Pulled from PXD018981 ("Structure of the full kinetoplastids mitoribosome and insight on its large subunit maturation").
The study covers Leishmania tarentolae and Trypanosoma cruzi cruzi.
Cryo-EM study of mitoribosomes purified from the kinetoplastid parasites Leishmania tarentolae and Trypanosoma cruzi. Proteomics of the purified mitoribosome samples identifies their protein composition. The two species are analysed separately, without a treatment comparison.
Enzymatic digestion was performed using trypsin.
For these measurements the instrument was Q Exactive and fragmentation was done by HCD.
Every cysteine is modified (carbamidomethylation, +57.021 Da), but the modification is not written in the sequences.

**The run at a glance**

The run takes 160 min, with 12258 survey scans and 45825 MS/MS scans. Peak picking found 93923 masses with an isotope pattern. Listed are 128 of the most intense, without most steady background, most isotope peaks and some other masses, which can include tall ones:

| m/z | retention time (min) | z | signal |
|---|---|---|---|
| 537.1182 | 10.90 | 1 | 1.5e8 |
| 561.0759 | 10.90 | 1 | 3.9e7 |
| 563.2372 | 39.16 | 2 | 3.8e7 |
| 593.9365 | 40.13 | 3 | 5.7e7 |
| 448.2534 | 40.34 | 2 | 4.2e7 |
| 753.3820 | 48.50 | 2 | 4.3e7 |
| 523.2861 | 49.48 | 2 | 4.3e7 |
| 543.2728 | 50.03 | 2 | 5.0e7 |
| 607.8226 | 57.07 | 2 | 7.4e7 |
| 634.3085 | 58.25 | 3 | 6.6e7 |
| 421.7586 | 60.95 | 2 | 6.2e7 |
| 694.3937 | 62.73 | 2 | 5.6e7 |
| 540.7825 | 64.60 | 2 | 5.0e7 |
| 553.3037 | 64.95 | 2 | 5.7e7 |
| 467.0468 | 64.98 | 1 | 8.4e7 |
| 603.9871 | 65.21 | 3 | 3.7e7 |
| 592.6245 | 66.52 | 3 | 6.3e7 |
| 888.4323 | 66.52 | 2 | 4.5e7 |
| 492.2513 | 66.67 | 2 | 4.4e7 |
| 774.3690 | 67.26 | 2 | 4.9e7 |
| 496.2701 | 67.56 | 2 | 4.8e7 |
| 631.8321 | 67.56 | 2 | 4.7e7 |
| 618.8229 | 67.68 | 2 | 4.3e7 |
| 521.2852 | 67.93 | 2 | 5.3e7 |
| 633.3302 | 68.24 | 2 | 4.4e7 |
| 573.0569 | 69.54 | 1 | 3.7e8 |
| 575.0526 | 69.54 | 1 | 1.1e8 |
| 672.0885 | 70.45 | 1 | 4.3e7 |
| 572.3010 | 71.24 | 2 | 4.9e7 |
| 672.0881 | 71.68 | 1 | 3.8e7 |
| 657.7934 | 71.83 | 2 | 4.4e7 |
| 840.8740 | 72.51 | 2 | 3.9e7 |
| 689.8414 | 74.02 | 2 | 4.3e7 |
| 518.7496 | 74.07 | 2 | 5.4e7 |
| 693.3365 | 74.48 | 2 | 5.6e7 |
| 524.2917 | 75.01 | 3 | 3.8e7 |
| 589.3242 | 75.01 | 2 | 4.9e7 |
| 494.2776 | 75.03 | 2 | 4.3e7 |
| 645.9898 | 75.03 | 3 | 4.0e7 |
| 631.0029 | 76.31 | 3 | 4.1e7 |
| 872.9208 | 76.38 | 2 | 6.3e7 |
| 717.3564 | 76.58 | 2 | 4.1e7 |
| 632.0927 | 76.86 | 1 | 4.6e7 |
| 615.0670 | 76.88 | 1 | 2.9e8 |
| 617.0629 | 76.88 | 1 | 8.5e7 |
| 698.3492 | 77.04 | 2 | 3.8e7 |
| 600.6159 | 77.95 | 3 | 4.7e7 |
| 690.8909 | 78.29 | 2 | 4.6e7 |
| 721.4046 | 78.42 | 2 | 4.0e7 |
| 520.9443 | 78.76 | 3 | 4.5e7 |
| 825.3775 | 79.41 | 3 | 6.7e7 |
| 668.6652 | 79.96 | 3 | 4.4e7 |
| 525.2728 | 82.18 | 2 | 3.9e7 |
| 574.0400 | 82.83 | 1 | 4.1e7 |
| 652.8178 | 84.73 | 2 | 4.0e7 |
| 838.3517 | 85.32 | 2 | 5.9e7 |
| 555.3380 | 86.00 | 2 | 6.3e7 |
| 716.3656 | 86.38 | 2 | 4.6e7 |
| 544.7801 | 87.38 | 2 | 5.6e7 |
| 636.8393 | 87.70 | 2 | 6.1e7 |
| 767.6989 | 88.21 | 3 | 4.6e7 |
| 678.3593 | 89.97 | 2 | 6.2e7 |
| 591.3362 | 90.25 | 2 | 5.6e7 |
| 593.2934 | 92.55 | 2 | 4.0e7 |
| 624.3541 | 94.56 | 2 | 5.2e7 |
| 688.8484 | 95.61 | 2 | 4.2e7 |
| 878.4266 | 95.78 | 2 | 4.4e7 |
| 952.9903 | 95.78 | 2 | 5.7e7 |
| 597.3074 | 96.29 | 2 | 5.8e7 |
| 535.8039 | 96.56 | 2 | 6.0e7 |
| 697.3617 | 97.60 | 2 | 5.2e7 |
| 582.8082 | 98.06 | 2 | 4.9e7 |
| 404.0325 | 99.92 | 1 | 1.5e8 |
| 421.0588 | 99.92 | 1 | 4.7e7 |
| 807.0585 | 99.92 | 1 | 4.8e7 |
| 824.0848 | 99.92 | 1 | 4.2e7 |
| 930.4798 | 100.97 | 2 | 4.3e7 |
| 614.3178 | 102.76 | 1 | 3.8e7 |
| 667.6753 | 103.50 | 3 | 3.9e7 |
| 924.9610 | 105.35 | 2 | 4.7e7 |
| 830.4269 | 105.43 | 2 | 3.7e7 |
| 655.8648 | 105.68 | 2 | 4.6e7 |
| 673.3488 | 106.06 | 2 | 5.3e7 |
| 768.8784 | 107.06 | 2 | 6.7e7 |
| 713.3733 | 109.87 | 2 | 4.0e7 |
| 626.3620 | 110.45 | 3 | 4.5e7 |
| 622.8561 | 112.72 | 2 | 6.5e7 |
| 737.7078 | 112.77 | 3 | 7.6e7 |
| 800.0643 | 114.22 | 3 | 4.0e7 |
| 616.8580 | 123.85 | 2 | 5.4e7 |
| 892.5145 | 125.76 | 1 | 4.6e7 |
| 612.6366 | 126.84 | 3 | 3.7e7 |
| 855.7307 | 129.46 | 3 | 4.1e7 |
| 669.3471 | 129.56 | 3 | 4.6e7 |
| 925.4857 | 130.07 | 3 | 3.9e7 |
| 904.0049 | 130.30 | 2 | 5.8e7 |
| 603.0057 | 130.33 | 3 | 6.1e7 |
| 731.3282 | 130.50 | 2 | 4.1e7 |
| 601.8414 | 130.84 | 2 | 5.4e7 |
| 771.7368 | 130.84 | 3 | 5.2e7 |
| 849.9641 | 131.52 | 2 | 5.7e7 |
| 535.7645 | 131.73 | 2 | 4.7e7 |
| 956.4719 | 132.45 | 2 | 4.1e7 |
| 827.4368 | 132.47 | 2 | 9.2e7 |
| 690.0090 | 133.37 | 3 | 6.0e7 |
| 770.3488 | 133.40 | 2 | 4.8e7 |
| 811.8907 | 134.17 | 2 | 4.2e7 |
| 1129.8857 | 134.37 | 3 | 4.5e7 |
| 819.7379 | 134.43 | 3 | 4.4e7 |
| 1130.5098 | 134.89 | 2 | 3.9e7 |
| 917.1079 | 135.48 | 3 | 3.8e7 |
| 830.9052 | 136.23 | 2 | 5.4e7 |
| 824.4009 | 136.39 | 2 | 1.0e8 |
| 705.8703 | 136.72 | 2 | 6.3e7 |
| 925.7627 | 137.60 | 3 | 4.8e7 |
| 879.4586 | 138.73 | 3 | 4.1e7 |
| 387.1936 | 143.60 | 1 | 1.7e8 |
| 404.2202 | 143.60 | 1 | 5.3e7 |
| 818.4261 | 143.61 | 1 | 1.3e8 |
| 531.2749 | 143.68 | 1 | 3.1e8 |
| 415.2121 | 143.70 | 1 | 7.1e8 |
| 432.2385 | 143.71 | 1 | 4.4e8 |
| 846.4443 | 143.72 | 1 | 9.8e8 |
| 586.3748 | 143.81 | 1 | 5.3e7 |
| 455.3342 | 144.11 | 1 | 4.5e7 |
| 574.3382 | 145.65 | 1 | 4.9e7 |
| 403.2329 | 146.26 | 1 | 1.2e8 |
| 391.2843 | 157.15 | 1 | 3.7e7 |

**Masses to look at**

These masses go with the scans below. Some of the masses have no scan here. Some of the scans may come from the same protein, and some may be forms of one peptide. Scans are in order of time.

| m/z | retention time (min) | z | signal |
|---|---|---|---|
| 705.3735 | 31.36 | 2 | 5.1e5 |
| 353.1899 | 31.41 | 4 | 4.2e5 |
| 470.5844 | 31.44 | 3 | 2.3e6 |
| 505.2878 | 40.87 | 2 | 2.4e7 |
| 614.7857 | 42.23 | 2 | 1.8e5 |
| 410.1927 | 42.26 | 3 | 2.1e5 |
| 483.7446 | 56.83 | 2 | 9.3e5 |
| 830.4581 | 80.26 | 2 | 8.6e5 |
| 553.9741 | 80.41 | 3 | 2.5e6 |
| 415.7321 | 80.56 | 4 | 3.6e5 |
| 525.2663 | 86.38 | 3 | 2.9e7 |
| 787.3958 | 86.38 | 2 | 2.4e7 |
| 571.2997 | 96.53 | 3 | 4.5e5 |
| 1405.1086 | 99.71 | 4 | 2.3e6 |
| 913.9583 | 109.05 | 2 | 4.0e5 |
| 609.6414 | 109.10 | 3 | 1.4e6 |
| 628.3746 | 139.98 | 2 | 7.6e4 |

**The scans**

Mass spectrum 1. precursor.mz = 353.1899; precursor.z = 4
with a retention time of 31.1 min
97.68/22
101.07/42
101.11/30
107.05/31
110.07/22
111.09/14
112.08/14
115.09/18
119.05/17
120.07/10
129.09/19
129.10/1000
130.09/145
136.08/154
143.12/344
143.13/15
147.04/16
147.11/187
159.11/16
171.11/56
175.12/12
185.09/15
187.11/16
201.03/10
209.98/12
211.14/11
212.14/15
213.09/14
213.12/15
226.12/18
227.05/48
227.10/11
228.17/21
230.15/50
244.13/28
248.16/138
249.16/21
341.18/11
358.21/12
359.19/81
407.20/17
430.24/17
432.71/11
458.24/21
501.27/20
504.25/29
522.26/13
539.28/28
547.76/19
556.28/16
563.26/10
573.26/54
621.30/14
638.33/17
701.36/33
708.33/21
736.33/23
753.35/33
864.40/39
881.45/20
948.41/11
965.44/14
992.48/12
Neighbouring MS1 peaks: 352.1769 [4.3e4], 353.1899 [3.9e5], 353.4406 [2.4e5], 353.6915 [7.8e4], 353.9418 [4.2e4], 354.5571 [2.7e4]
Possible identities:
1. AVKDSVRDYQTK, almost certain
From: Uncharacterized protein (LtaPh_2719700, A0A640KKQ5)
Matched peaks: 147.11 y1, 248.16 y2, 539.28 y4, 556.28 y9++, 171.11 b2, 501.27 b5, 129.10 y1-H2O, 130.09 y1-NH3, 230.15 y2-H2O, 358.21 y3-H2O, 359.19 y3-NH3, 522.26 y4-NH3, 547.76 y9-NH3++, 143.12 a2, 458.24 DSVR internal, 563.26 RDYQ internal, 101.07 imm(Q), 101.11 imm(K), 136.08 imm(Y)

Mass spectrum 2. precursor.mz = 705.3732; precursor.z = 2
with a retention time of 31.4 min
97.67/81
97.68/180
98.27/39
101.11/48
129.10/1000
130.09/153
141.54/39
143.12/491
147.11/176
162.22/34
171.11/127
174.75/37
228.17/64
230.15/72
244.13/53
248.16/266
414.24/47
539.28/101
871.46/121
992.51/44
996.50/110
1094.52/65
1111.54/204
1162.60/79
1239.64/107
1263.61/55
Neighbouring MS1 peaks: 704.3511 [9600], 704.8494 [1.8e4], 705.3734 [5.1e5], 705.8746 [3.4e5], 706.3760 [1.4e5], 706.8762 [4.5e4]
The same neutral mass as scan 1, at another charge and at about the same time. The peaks in common include that scan's b2, y1, y2 and y4.
Possible identities:
1. AVKDSVRDYQTK, almost certain
From: Uncharacterized protein (LtaPh_2719700, A0A640KKQ5)
Matched peaks: 147.11 y1, 248.16 y2, 539.28 y4, 996.50 y8, 1111.54 y9, 1239.64 y10, 171.11 b2, 414.24 b4, 871.46 b8, 1162.60 b10, 129.10 y1-H2O, 130.09 y1-NH3, 230.15 y2-H2O, 1094.52 y9-NH3, 143.12 a2, 228.17 VK internal, 244.13 KD internal, 101.11 imm(K)

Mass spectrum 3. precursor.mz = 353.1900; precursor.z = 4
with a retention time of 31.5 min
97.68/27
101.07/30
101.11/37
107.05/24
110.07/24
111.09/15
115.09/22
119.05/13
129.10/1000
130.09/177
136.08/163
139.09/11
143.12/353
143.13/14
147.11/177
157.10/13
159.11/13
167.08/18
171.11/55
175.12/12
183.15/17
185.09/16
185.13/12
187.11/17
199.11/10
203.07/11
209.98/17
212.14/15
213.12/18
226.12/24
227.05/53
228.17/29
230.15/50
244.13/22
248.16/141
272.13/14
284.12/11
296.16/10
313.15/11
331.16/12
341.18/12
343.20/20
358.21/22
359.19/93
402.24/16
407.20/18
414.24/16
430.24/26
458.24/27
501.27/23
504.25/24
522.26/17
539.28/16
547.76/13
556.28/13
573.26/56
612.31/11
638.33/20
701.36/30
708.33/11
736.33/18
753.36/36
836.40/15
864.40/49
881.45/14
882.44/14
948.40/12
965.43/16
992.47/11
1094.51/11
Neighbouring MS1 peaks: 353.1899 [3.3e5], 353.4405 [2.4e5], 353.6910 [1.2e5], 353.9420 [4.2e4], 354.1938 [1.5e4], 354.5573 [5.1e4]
Same precursor as scan 1 and at about the same time. Recurring here: scan 1's b2, b5, y1, y2, y4 and y9++.
Possible identities:
1. AVKDSVRDYQTK, almost certain
From: Uncharacterized protein (LtaPh_2719700, A0A640KKQ5)
Matched peaks: 147.11 y1, 248.16 y2, 539.28 y4, 556.28 y9++, 171.11 b2, 414.24 b4, 501.27 b5, 129.10 y1-H2O, 130.09 y1-NH3, 230.15 y2-H2O, 358.21 y3-H2O, 359.19 y3-NH3, 522.26 y4-NH3, 1094.51 y9-NH3, 547.76 y9-NH3++, 199.11 b4-NH3++, 143.12 a2, 313.15 KDS-H2O internal, 331.16 KDS internal, 343.20 VKD internal, 458.24 DSVR internal, 101.07 imm(Q), 101.11 imm(K), 136.08 imm(Y)

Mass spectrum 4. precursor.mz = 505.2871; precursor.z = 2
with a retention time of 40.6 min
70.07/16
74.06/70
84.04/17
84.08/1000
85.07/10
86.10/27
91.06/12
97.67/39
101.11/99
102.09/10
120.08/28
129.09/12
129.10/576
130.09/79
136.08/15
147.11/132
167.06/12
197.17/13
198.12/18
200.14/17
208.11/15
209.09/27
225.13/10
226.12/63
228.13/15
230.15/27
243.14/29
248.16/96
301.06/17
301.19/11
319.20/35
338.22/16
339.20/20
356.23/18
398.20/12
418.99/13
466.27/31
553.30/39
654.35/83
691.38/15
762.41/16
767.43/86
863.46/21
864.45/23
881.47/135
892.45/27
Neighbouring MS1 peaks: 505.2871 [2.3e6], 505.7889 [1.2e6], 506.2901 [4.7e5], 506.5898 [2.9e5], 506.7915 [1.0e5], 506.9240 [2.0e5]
Possible identities:
1. KNLTSFATK, almost certain
From: Uncharacterized protein (LtaPh_3618400, A0A640KW77)
Matched peaks: 147.11 y1, 248.16 y2, 319.20 y3, 466.27 y4, 553.30 y5, 654.35 y6, 767.43 y7, 881.47 y8, 243.14 b2, 356.23 b3, 691.38 b6, 762.41 b7, 863.46 b8, 129.10 y1-H2O, 130.09 y1-NH3, 230.15 y2-H2O, 301.19 y3-H2O, 864.45 y8-NH3, 225.13 b2-H2O, 226.12 b2-NH3, 338.22 b3-H2O, 339.20 b3-NH3, 101.11 a1, 74.06 imm(T), 84.08 imm(K-NH3), 86.10 imm(L/I), 120.08 imm(F)

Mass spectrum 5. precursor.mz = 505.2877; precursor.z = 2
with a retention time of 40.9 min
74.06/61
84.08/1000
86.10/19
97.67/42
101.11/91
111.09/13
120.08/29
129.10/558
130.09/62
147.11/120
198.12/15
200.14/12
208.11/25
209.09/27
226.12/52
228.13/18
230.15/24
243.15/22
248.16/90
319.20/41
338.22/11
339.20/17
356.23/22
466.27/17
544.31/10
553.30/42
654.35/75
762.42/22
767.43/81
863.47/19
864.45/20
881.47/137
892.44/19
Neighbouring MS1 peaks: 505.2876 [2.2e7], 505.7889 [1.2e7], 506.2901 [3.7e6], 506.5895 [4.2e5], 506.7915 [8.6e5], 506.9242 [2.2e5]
Same precursor as scan 4 and at about the same time. The peaks in common include scan 4's y1, y2, y3, y4, y5, y6, y7 and y8.
Possible identities:
1. KNLTSFATK, almost certain
From: Uncharacterized protein (LtaPh_3618400, A0A640KW77)
Matched peaks: 147.11 y1, 248.16 y2, 319.20 y3, 466.27 y4, 553.30 y5, 654.35 y6, 767.43 y7, 881.47 y8, 243.15 b2, 356.23 b3, 544.31 b5, 762.42 b7, 863.47 b8, 129.10 y1-H2O, 130.09 y1-NH3, 230.15 y2-H2O, 864.45 y8-NH3, 226.12 b2-NH3, 338.22 b3-H2O, 339.20 b3-NH3, 101.11 a1, 74.06 imm(T), 84.08 imm(K-NH3), 86.10 imm(L/I), 120.08 imm(F)

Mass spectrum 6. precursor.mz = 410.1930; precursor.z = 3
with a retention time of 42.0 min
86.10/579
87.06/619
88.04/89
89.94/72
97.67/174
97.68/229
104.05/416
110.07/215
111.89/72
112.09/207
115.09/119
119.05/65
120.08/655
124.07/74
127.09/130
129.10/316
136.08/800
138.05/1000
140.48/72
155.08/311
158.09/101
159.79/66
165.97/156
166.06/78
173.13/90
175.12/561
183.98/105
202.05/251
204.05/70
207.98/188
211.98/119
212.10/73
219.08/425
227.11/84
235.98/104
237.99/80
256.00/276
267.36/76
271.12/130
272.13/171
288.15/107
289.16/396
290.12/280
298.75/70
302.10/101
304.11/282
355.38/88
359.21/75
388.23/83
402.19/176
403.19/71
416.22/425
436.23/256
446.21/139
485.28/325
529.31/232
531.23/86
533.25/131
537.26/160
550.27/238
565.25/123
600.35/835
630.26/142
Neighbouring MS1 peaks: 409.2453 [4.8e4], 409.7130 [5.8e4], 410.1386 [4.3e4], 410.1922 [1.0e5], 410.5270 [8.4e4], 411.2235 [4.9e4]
Possible identities:
1. MRNYNNFNR, almost certain
From: Small ribosomal subunit protein uS4 (LtaPh_0706900, A0A640K9L7)
Matched peaks: 175.12 y1, 289.16 y2, 436.23 y3, 550.27 y4, 288.15 b2, 402.19 b3, 565.25 b4, 158.09 y1-NH3, 272.13 y2-NH3, 533.25 y4-NH3, 271.12 b2-NH3, 537.26 a4, 87.06 imm(N), 104.05 imm(M), 112.09 imm(R-NH3), 120.08 imm(F), 136.08 imm(Y)

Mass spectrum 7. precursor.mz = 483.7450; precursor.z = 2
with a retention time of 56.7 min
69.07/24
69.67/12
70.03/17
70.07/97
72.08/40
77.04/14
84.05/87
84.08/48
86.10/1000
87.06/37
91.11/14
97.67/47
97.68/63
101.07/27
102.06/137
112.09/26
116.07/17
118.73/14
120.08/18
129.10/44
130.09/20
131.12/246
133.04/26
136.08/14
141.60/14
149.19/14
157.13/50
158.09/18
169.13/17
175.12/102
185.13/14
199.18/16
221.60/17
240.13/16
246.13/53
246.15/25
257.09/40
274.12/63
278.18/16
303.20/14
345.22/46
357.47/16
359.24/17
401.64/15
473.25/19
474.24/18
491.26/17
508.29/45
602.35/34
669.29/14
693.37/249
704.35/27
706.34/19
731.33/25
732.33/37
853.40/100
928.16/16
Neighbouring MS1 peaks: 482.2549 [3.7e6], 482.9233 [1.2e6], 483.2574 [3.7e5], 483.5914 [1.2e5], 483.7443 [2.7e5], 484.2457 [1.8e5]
Possible identities:
1. LCGQYGLR, almost certain
From: Small ribosomal subunit protein uS4 (LtaPh_0706900, A0A640K9L7)
Matched peaks: 175.12 y1, 345.22 y3, 508.29 y4, 693.37 y6, 853.40 y7, 274.12 b2, 158.09 y1-NH3, 491.26 y4-NH3, 246.13 a2, 84.05 imm(Q-NH3), 86.10 imm(L/I), 101.07 imm(Q), 112.09 imm(R-NH3), 133.04 imm(C(cam)), 136.08 imm(Y)

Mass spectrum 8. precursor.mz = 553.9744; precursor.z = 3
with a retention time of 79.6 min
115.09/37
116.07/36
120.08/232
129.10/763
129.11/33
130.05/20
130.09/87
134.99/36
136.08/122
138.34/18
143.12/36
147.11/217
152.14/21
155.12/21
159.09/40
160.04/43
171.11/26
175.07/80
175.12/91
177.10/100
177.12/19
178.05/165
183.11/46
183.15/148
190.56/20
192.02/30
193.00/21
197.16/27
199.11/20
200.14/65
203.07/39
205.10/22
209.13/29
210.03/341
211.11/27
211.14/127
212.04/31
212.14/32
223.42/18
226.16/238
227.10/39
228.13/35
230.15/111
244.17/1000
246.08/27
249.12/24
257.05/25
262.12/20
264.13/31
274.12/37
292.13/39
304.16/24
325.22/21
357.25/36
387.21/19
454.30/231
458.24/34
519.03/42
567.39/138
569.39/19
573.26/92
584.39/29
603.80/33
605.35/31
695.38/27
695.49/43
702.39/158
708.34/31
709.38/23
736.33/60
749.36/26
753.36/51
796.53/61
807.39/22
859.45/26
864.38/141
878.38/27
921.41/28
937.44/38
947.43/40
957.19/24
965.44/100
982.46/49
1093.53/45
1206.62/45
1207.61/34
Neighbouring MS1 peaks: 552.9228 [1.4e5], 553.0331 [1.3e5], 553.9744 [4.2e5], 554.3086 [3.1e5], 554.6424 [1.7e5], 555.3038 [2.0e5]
Possible identities:
1. DSVRDYQTKIPLPK, almost certain
From: Uncharacterized protein (LtaPh_2719700, A0A640KKQ5)
Matched peaks: 147.11 y1, 244.17 y2, 357.25 y3, 454.30 y4, 567.39 y5, 695.49 y6, 796.53 y7, 203.07 b2, 458.24 b4, 573.26 b5, 736.33 b6, 864.38 b7, 965.44 b8, 1093.53 b9, 1206.62 b10, 603.80 b10++, 129.10 y1-H2O, 130.09 y1-NH3, 226.16 y2-H2O, 947.43 b8-H2O, 175.07 a2, 937.44 a8, 129.11 imm(R), 136.08 imm(Y)

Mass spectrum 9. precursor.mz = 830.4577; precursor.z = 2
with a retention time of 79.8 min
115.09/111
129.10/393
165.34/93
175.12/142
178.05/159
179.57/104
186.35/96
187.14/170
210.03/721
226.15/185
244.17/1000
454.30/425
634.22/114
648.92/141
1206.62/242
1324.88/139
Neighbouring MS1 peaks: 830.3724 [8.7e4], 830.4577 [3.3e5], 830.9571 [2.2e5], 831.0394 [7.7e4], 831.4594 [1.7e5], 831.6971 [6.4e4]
Same neutral mass as scan 8, at another charge and at about the same time. Shared peaks include scan 8's b10, y2 and y4.
Possible identities:
1. DSVRDYQTKIPLPK, about even
From: Uncharacterized protein (LtaPh_2719700, A0A640KKQ5), if the peptide is right
Matched peaks: 244.17 y2, 454.30 y4, 1206.62 b10, 129.10 y1-H2O, 226.15 y2-H2O

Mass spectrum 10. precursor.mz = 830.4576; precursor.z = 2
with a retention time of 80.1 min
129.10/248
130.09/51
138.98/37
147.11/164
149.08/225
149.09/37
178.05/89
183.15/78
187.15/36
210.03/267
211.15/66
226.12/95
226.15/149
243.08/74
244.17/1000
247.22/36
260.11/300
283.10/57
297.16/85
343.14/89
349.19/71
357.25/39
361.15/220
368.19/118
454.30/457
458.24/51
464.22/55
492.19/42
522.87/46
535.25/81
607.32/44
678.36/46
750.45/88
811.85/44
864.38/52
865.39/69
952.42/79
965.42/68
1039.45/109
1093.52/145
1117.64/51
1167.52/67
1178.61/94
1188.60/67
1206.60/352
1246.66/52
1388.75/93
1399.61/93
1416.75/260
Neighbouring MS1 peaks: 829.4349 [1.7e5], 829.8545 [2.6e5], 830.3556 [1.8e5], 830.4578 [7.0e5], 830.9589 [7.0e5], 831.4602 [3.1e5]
Same neutral mass as scan 8, at another charge. Recurring here: that scan's b4, b7, b9, b10, y1, y2, y3 and y4.
Possible identities:
1. DSVRDYQTKIPLPK, almost certain
From: Uncharacterized protein (LtaPh_2719700, A0A640KKQ5)
Matched peaks: 147.11 y1, 244.17 y2, 357.25 y3, 454.30 y4, 458.24 b4, 864.38 b7, 1093.52 b9, 1206.60 b10, 1416.75 b12, 129.10 y1-H2O, 130.09 y1-NH3, 226.15 y2-H2O, 1188.60 b10-H2O, 1178.61 a10, 1388.75 a12, 183.15 IP-CO internal, 211.15 IP internal

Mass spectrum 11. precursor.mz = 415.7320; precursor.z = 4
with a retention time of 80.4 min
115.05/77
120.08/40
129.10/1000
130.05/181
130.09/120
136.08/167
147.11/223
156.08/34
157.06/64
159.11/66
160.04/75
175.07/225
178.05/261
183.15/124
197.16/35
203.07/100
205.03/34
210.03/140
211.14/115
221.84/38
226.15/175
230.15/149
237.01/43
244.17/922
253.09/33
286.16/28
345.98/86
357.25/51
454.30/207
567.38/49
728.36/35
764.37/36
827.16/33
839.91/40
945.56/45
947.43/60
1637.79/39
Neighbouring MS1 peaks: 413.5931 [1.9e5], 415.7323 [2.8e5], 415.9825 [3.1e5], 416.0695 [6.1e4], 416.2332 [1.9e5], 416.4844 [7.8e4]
Same neutral mass as scan 10, at another charge and at about the same time. Recurring here: scan 10's y1, y2, y3 and y4.
Possible identities:
1. DSVRDYQTKIPLPK, highly likely
From: Uncharacterized protein (LtaPh_2719700, A0A640KKQ5)
Matched peaks: 147.11 y1, 244.17 y2, 357.25 y3, 454.30 y4, 567.38 y5, 203.07 b2, 129.10 y1-H2O, 130.09 y1-NH3, 226.15 y2-H2O, 947.43 b8-H2O, 175.07 a2, 183.15 IP-CO internal, 211.14 IP internal, 230.15 TK internal, 136.08 imm(Y)

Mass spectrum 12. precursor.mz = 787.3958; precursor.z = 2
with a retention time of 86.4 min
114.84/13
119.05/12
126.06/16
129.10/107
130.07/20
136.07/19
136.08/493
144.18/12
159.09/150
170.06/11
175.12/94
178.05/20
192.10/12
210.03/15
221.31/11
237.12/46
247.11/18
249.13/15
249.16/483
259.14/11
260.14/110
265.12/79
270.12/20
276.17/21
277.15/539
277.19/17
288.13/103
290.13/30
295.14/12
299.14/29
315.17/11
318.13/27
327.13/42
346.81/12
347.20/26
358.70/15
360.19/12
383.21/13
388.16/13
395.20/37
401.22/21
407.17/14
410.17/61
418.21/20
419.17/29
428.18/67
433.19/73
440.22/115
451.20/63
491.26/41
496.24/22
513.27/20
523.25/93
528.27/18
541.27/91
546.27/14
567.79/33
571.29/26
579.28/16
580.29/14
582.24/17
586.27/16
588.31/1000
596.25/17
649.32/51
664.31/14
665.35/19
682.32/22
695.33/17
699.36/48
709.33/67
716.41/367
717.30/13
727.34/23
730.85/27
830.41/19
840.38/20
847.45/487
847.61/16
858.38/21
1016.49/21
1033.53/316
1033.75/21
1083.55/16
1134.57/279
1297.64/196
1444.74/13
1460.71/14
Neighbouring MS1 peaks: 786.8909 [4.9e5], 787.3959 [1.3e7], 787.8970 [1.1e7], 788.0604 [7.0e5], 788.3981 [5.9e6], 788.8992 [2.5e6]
Possible identities:
1. IYYTWMKPGSATR, almost certain
From: Uncharacterized protein (LtaPh_3618400, A0A640KW77)
Matched peaks: 175.12 y1, 276.17 y2, 347.20 y3, 491.26 y5, 588.31 y6, 716.41 y7, 358.70 y7++, 847.45 y8, 1033.53 y9, 1134.57 y10, 567.79 y10++, 1297.64 y11, 649.32 y11++, 1460.71 y12, 730.85 y12++, 277.15 b2, 440.22 b3, 541.27 b4, 727.34 b5, 858.38 b6, 830.41 y8-NH3, 1016.49 y9-NH3, 259.14 b2-H2O, 523.25 b4-H2O, 709.33 b5-H2O, 840.38 b6-H2O, 249.16 a2, 237.12 YT-CO internal, 247.11 YT-H2O internal, 260.14 MK internal, 265.12 YT internal, 270.12 TW-H2O internal, 288.13 TW internal, 290.13 WM-CO internal, 299.14 YY-CO internal, 318.13 WM internal, 327.13 YY internal, 410.17 YYT-H2O internal, 419.17 TWM internal, 428.18 YYT internal, 433.19 YTW-H2O internal, 451.20 YTW internal, 582.24 YTWM internal, 136.08 imm(Y), 159.09 imm(W)

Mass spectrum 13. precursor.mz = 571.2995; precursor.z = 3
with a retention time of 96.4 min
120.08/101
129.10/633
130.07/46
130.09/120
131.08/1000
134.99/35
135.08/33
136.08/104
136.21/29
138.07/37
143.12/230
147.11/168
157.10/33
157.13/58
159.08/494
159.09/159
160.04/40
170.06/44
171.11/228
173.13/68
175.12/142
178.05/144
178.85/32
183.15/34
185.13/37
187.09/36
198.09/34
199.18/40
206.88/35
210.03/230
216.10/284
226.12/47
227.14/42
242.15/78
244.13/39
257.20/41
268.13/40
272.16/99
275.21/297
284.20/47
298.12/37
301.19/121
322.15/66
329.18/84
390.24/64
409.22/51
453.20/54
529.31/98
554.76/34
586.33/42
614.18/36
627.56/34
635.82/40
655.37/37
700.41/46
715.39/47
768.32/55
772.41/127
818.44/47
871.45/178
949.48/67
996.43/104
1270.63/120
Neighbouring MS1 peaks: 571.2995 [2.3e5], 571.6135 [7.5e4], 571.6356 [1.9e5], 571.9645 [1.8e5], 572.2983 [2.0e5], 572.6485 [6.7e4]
Possible identities:
1. SAGLLPSHMWEIDKK, almost certain
From: Uncharacterized protein (LtaPh_2719700, A0A640KKQ5)
Matched peaks: 147.11 y1, 275.21 y2, 390.24 y3, 818.44 y6, 949.48 y7, 1270.63 y10, 635.82 y10++, 159.08 b2, 216.10 b3, 329.18 b4, 129.10 y1-H2O, 130.09 y1-NH3, 257.20 y2-H2O, 198.09 b3-H2O, 131.08 a2, 301.19 a4, 143.12 GL-CO internal, 171.11 GL internal, 242.15 AGL internal, 244.13 DK internal, 284.20 GLL internal, 322.15 PSH internal, 159.09 imm(W)

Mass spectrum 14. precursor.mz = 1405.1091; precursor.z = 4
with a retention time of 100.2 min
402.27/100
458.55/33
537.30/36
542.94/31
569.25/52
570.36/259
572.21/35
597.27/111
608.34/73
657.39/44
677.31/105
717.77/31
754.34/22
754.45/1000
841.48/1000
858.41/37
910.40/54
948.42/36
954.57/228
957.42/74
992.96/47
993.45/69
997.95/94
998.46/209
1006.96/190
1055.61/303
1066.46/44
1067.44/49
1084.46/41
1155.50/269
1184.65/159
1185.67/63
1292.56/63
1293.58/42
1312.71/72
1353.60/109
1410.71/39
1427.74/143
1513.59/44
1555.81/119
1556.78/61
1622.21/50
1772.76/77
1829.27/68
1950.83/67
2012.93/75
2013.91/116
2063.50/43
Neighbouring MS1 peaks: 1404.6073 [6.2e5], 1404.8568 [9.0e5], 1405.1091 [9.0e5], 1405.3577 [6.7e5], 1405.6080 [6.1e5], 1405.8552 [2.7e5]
Possible identities: no peptide assigned

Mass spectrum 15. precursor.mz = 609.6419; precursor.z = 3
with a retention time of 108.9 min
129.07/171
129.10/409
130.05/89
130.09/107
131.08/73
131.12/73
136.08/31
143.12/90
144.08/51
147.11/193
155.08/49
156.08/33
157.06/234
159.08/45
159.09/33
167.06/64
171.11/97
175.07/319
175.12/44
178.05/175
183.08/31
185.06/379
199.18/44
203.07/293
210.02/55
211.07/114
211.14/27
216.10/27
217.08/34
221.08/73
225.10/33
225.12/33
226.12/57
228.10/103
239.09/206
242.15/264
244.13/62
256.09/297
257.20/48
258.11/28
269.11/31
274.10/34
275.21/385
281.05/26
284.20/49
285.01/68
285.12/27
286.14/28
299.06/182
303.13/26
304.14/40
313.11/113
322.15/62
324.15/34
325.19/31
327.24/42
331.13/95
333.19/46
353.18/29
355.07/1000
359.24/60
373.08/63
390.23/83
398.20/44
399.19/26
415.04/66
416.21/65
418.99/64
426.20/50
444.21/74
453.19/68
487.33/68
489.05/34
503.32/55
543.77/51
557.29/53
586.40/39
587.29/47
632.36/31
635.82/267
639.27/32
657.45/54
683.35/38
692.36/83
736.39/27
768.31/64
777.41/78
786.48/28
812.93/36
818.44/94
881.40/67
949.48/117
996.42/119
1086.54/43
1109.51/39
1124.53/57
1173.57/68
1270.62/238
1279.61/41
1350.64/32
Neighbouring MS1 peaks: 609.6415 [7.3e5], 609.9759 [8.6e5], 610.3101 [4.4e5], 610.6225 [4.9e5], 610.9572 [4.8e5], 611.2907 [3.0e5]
Against scan 13, the neutral mass is about 115.03 Da heavier. Shared peaks include that scan's y1, y2, y3, y6, y7, y10 and y10++. Moved by the same mass: that scan's b2 to 274.10 (b3 here), b3 to 331.13 (b4 here), b4 to 444.21 (b5 here).
Possible identities:
1. N[+0.9840]SAGLLPSHMWEIDKK, almost certain
From: Uncharacterized protein (LtaPh_2719700, A0A640KKQ5)
Matched peaks: 147.11 y1, 275.21 y2, 390.23 y3, 503.32 y4, 632.36 y5, 818.44 y6, 949.48 y7, 1086.54 y8, 543.77 y8++, 1173.57 y9, 587.29 y9++, 1270.62 y10, 635.82 y10++, 692.36 y11++, 777.41 y13++, 812.93 y14++, 203.07 b2, 274.10 b3, 331.13 b4, 444.21 b5, 129.10 y1-H2O, 130.09 y1-NH3, 257.20 y2-H2O, 683.35 y11-H2O++, 185.06 b2-H2O, 256.09 b3-H2O, 313.11 b4-H2O, 426.20 b5-H2O, 175.07 a2, 303.13 a4, 416.21 a5, 216.10 SAG internal, 242.15 AGL internal, 284.20 GLL internal, 304.14 PSH-H2O internal, 322.15 PSH internal, 453.19 PSHM internal, 639.27 PSHMW internal, 159.09 imm(W)

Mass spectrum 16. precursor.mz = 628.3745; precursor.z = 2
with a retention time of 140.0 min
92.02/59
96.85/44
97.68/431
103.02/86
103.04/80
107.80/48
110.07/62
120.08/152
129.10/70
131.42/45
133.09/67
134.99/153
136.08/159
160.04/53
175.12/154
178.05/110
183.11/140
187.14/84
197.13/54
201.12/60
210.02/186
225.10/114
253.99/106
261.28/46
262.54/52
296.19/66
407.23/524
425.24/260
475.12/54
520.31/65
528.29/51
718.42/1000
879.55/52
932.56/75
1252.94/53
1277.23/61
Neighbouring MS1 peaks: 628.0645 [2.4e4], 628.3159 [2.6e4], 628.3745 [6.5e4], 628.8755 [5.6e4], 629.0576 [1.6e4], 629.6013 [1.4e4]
Possible identities:
1. [-17.0265]-QIVTIPSFIVR, highly likely
From: Small ribosomal subunit protein uS4 (LtaPh_0706900, A0A640K9L7)
Matched peaks: 175.12 y1, 718.42 y6, 932.56 y8, 425.24 b4, 407.23 b4-H2O, 520.31 b5-H2O, 197.13 a2, 296.19 a3, 183.11 VT-H2O internal, 201.12 VT internal, 120.08 imm(F)

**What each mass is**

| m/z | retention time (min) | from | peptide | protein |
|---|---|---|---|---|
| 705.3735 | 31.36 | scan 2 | AVKDSVRDYQTK | Uncharacterized protein (A0A640KKQ5) |
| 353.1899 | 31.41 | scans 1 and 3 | AVKDSVRDYQTK | Uncharacterized protein (A0A640KKQ5) |
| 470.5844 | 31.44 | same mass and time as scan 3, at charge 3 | AVKDSVRDYQTK | Uncharacterized protein (A0A640KKQ5) |
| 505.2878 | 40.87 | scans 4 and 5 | KNLTSFATK | Uncharacterized protein (A0A640KW77) |
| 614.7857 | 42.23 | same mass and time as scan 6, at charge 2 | MRNYNNFNR | Small ribosomal subunit protein uS4 (A0A640K9L7) |
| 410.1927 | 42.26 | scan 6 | MRNYNNFNR | Small ribosomal subunit protein uS4 (A0A640K9L7) |
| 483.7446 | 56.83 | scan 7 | LCGQYGLR | Small ribosomal subunit protein uS4 (A0A640K9L7) |
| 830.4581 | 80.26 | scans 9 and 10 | DSVRDYQTKIPLPK | Uncharacterized protein (A0A640KKQ5) |
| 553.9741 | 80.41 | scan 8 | DSVRDYQTKIPLPK | Uncharacterized protein (A0A640KKQ5) |
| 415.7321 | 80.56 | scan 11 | DSVRDYQTKIPLPK | Uncharacterized protein (A0A640KKQ5) |
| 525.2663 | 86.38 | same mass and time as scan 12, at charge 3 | IYYTWMKPGSATR | Uncharacterized protein (A0A640KW77) |
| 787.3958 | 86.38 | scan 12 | IYYTWMKPGSATR | Uncharacterized protein (A0A640KW77) |
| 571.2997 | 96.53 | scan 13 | SAGLLPSHMWEIDKK | Uncharacterized protein (A0A640KKQ5) |
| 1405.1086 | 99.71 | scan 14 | unlabelled | - |
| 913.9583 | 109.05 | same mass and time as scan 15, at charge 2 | N[+0.9840]SAGLLPSHMWEIDKK | Uncharacterized protein (A0A640KKQ5) |
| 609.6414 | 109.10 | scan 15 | N[+0.9840]SAGLLPSHMWEIDKK | Uncharacterized protein (A0A640KKQ5) |
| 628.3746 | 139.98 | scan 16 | [-17.0265]-QIVTIPSFIVR | Small ribosomal subunit protein uS4 (A0A640K9L7) |

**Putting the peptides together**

- Scans 1, 2, 3, 8, 10, 11, 13 and 15: 4 peptides of Uncharacterized protein (LtaPh_2719700, A0A640KKQ5). These scans cover residues 1208-1223 and 1229-1245 of its 1249 residues. Scan 9 may belong here too.
- Scans 4, 5 and 12: 2 peptides of Uncharacterized protein (LtaPh_3618400, A0A640KW77). These scans cover residues 10-18 and 28-40 of its 431 residues.
- Scans 6, 7 and 16: 3 peptides of Small ribosomal subunit protein uS4 (LtaPh_0706900, A0A640K9L7). These scans cover residues 1-9, 29-36 and 138-148 of its 190 residues.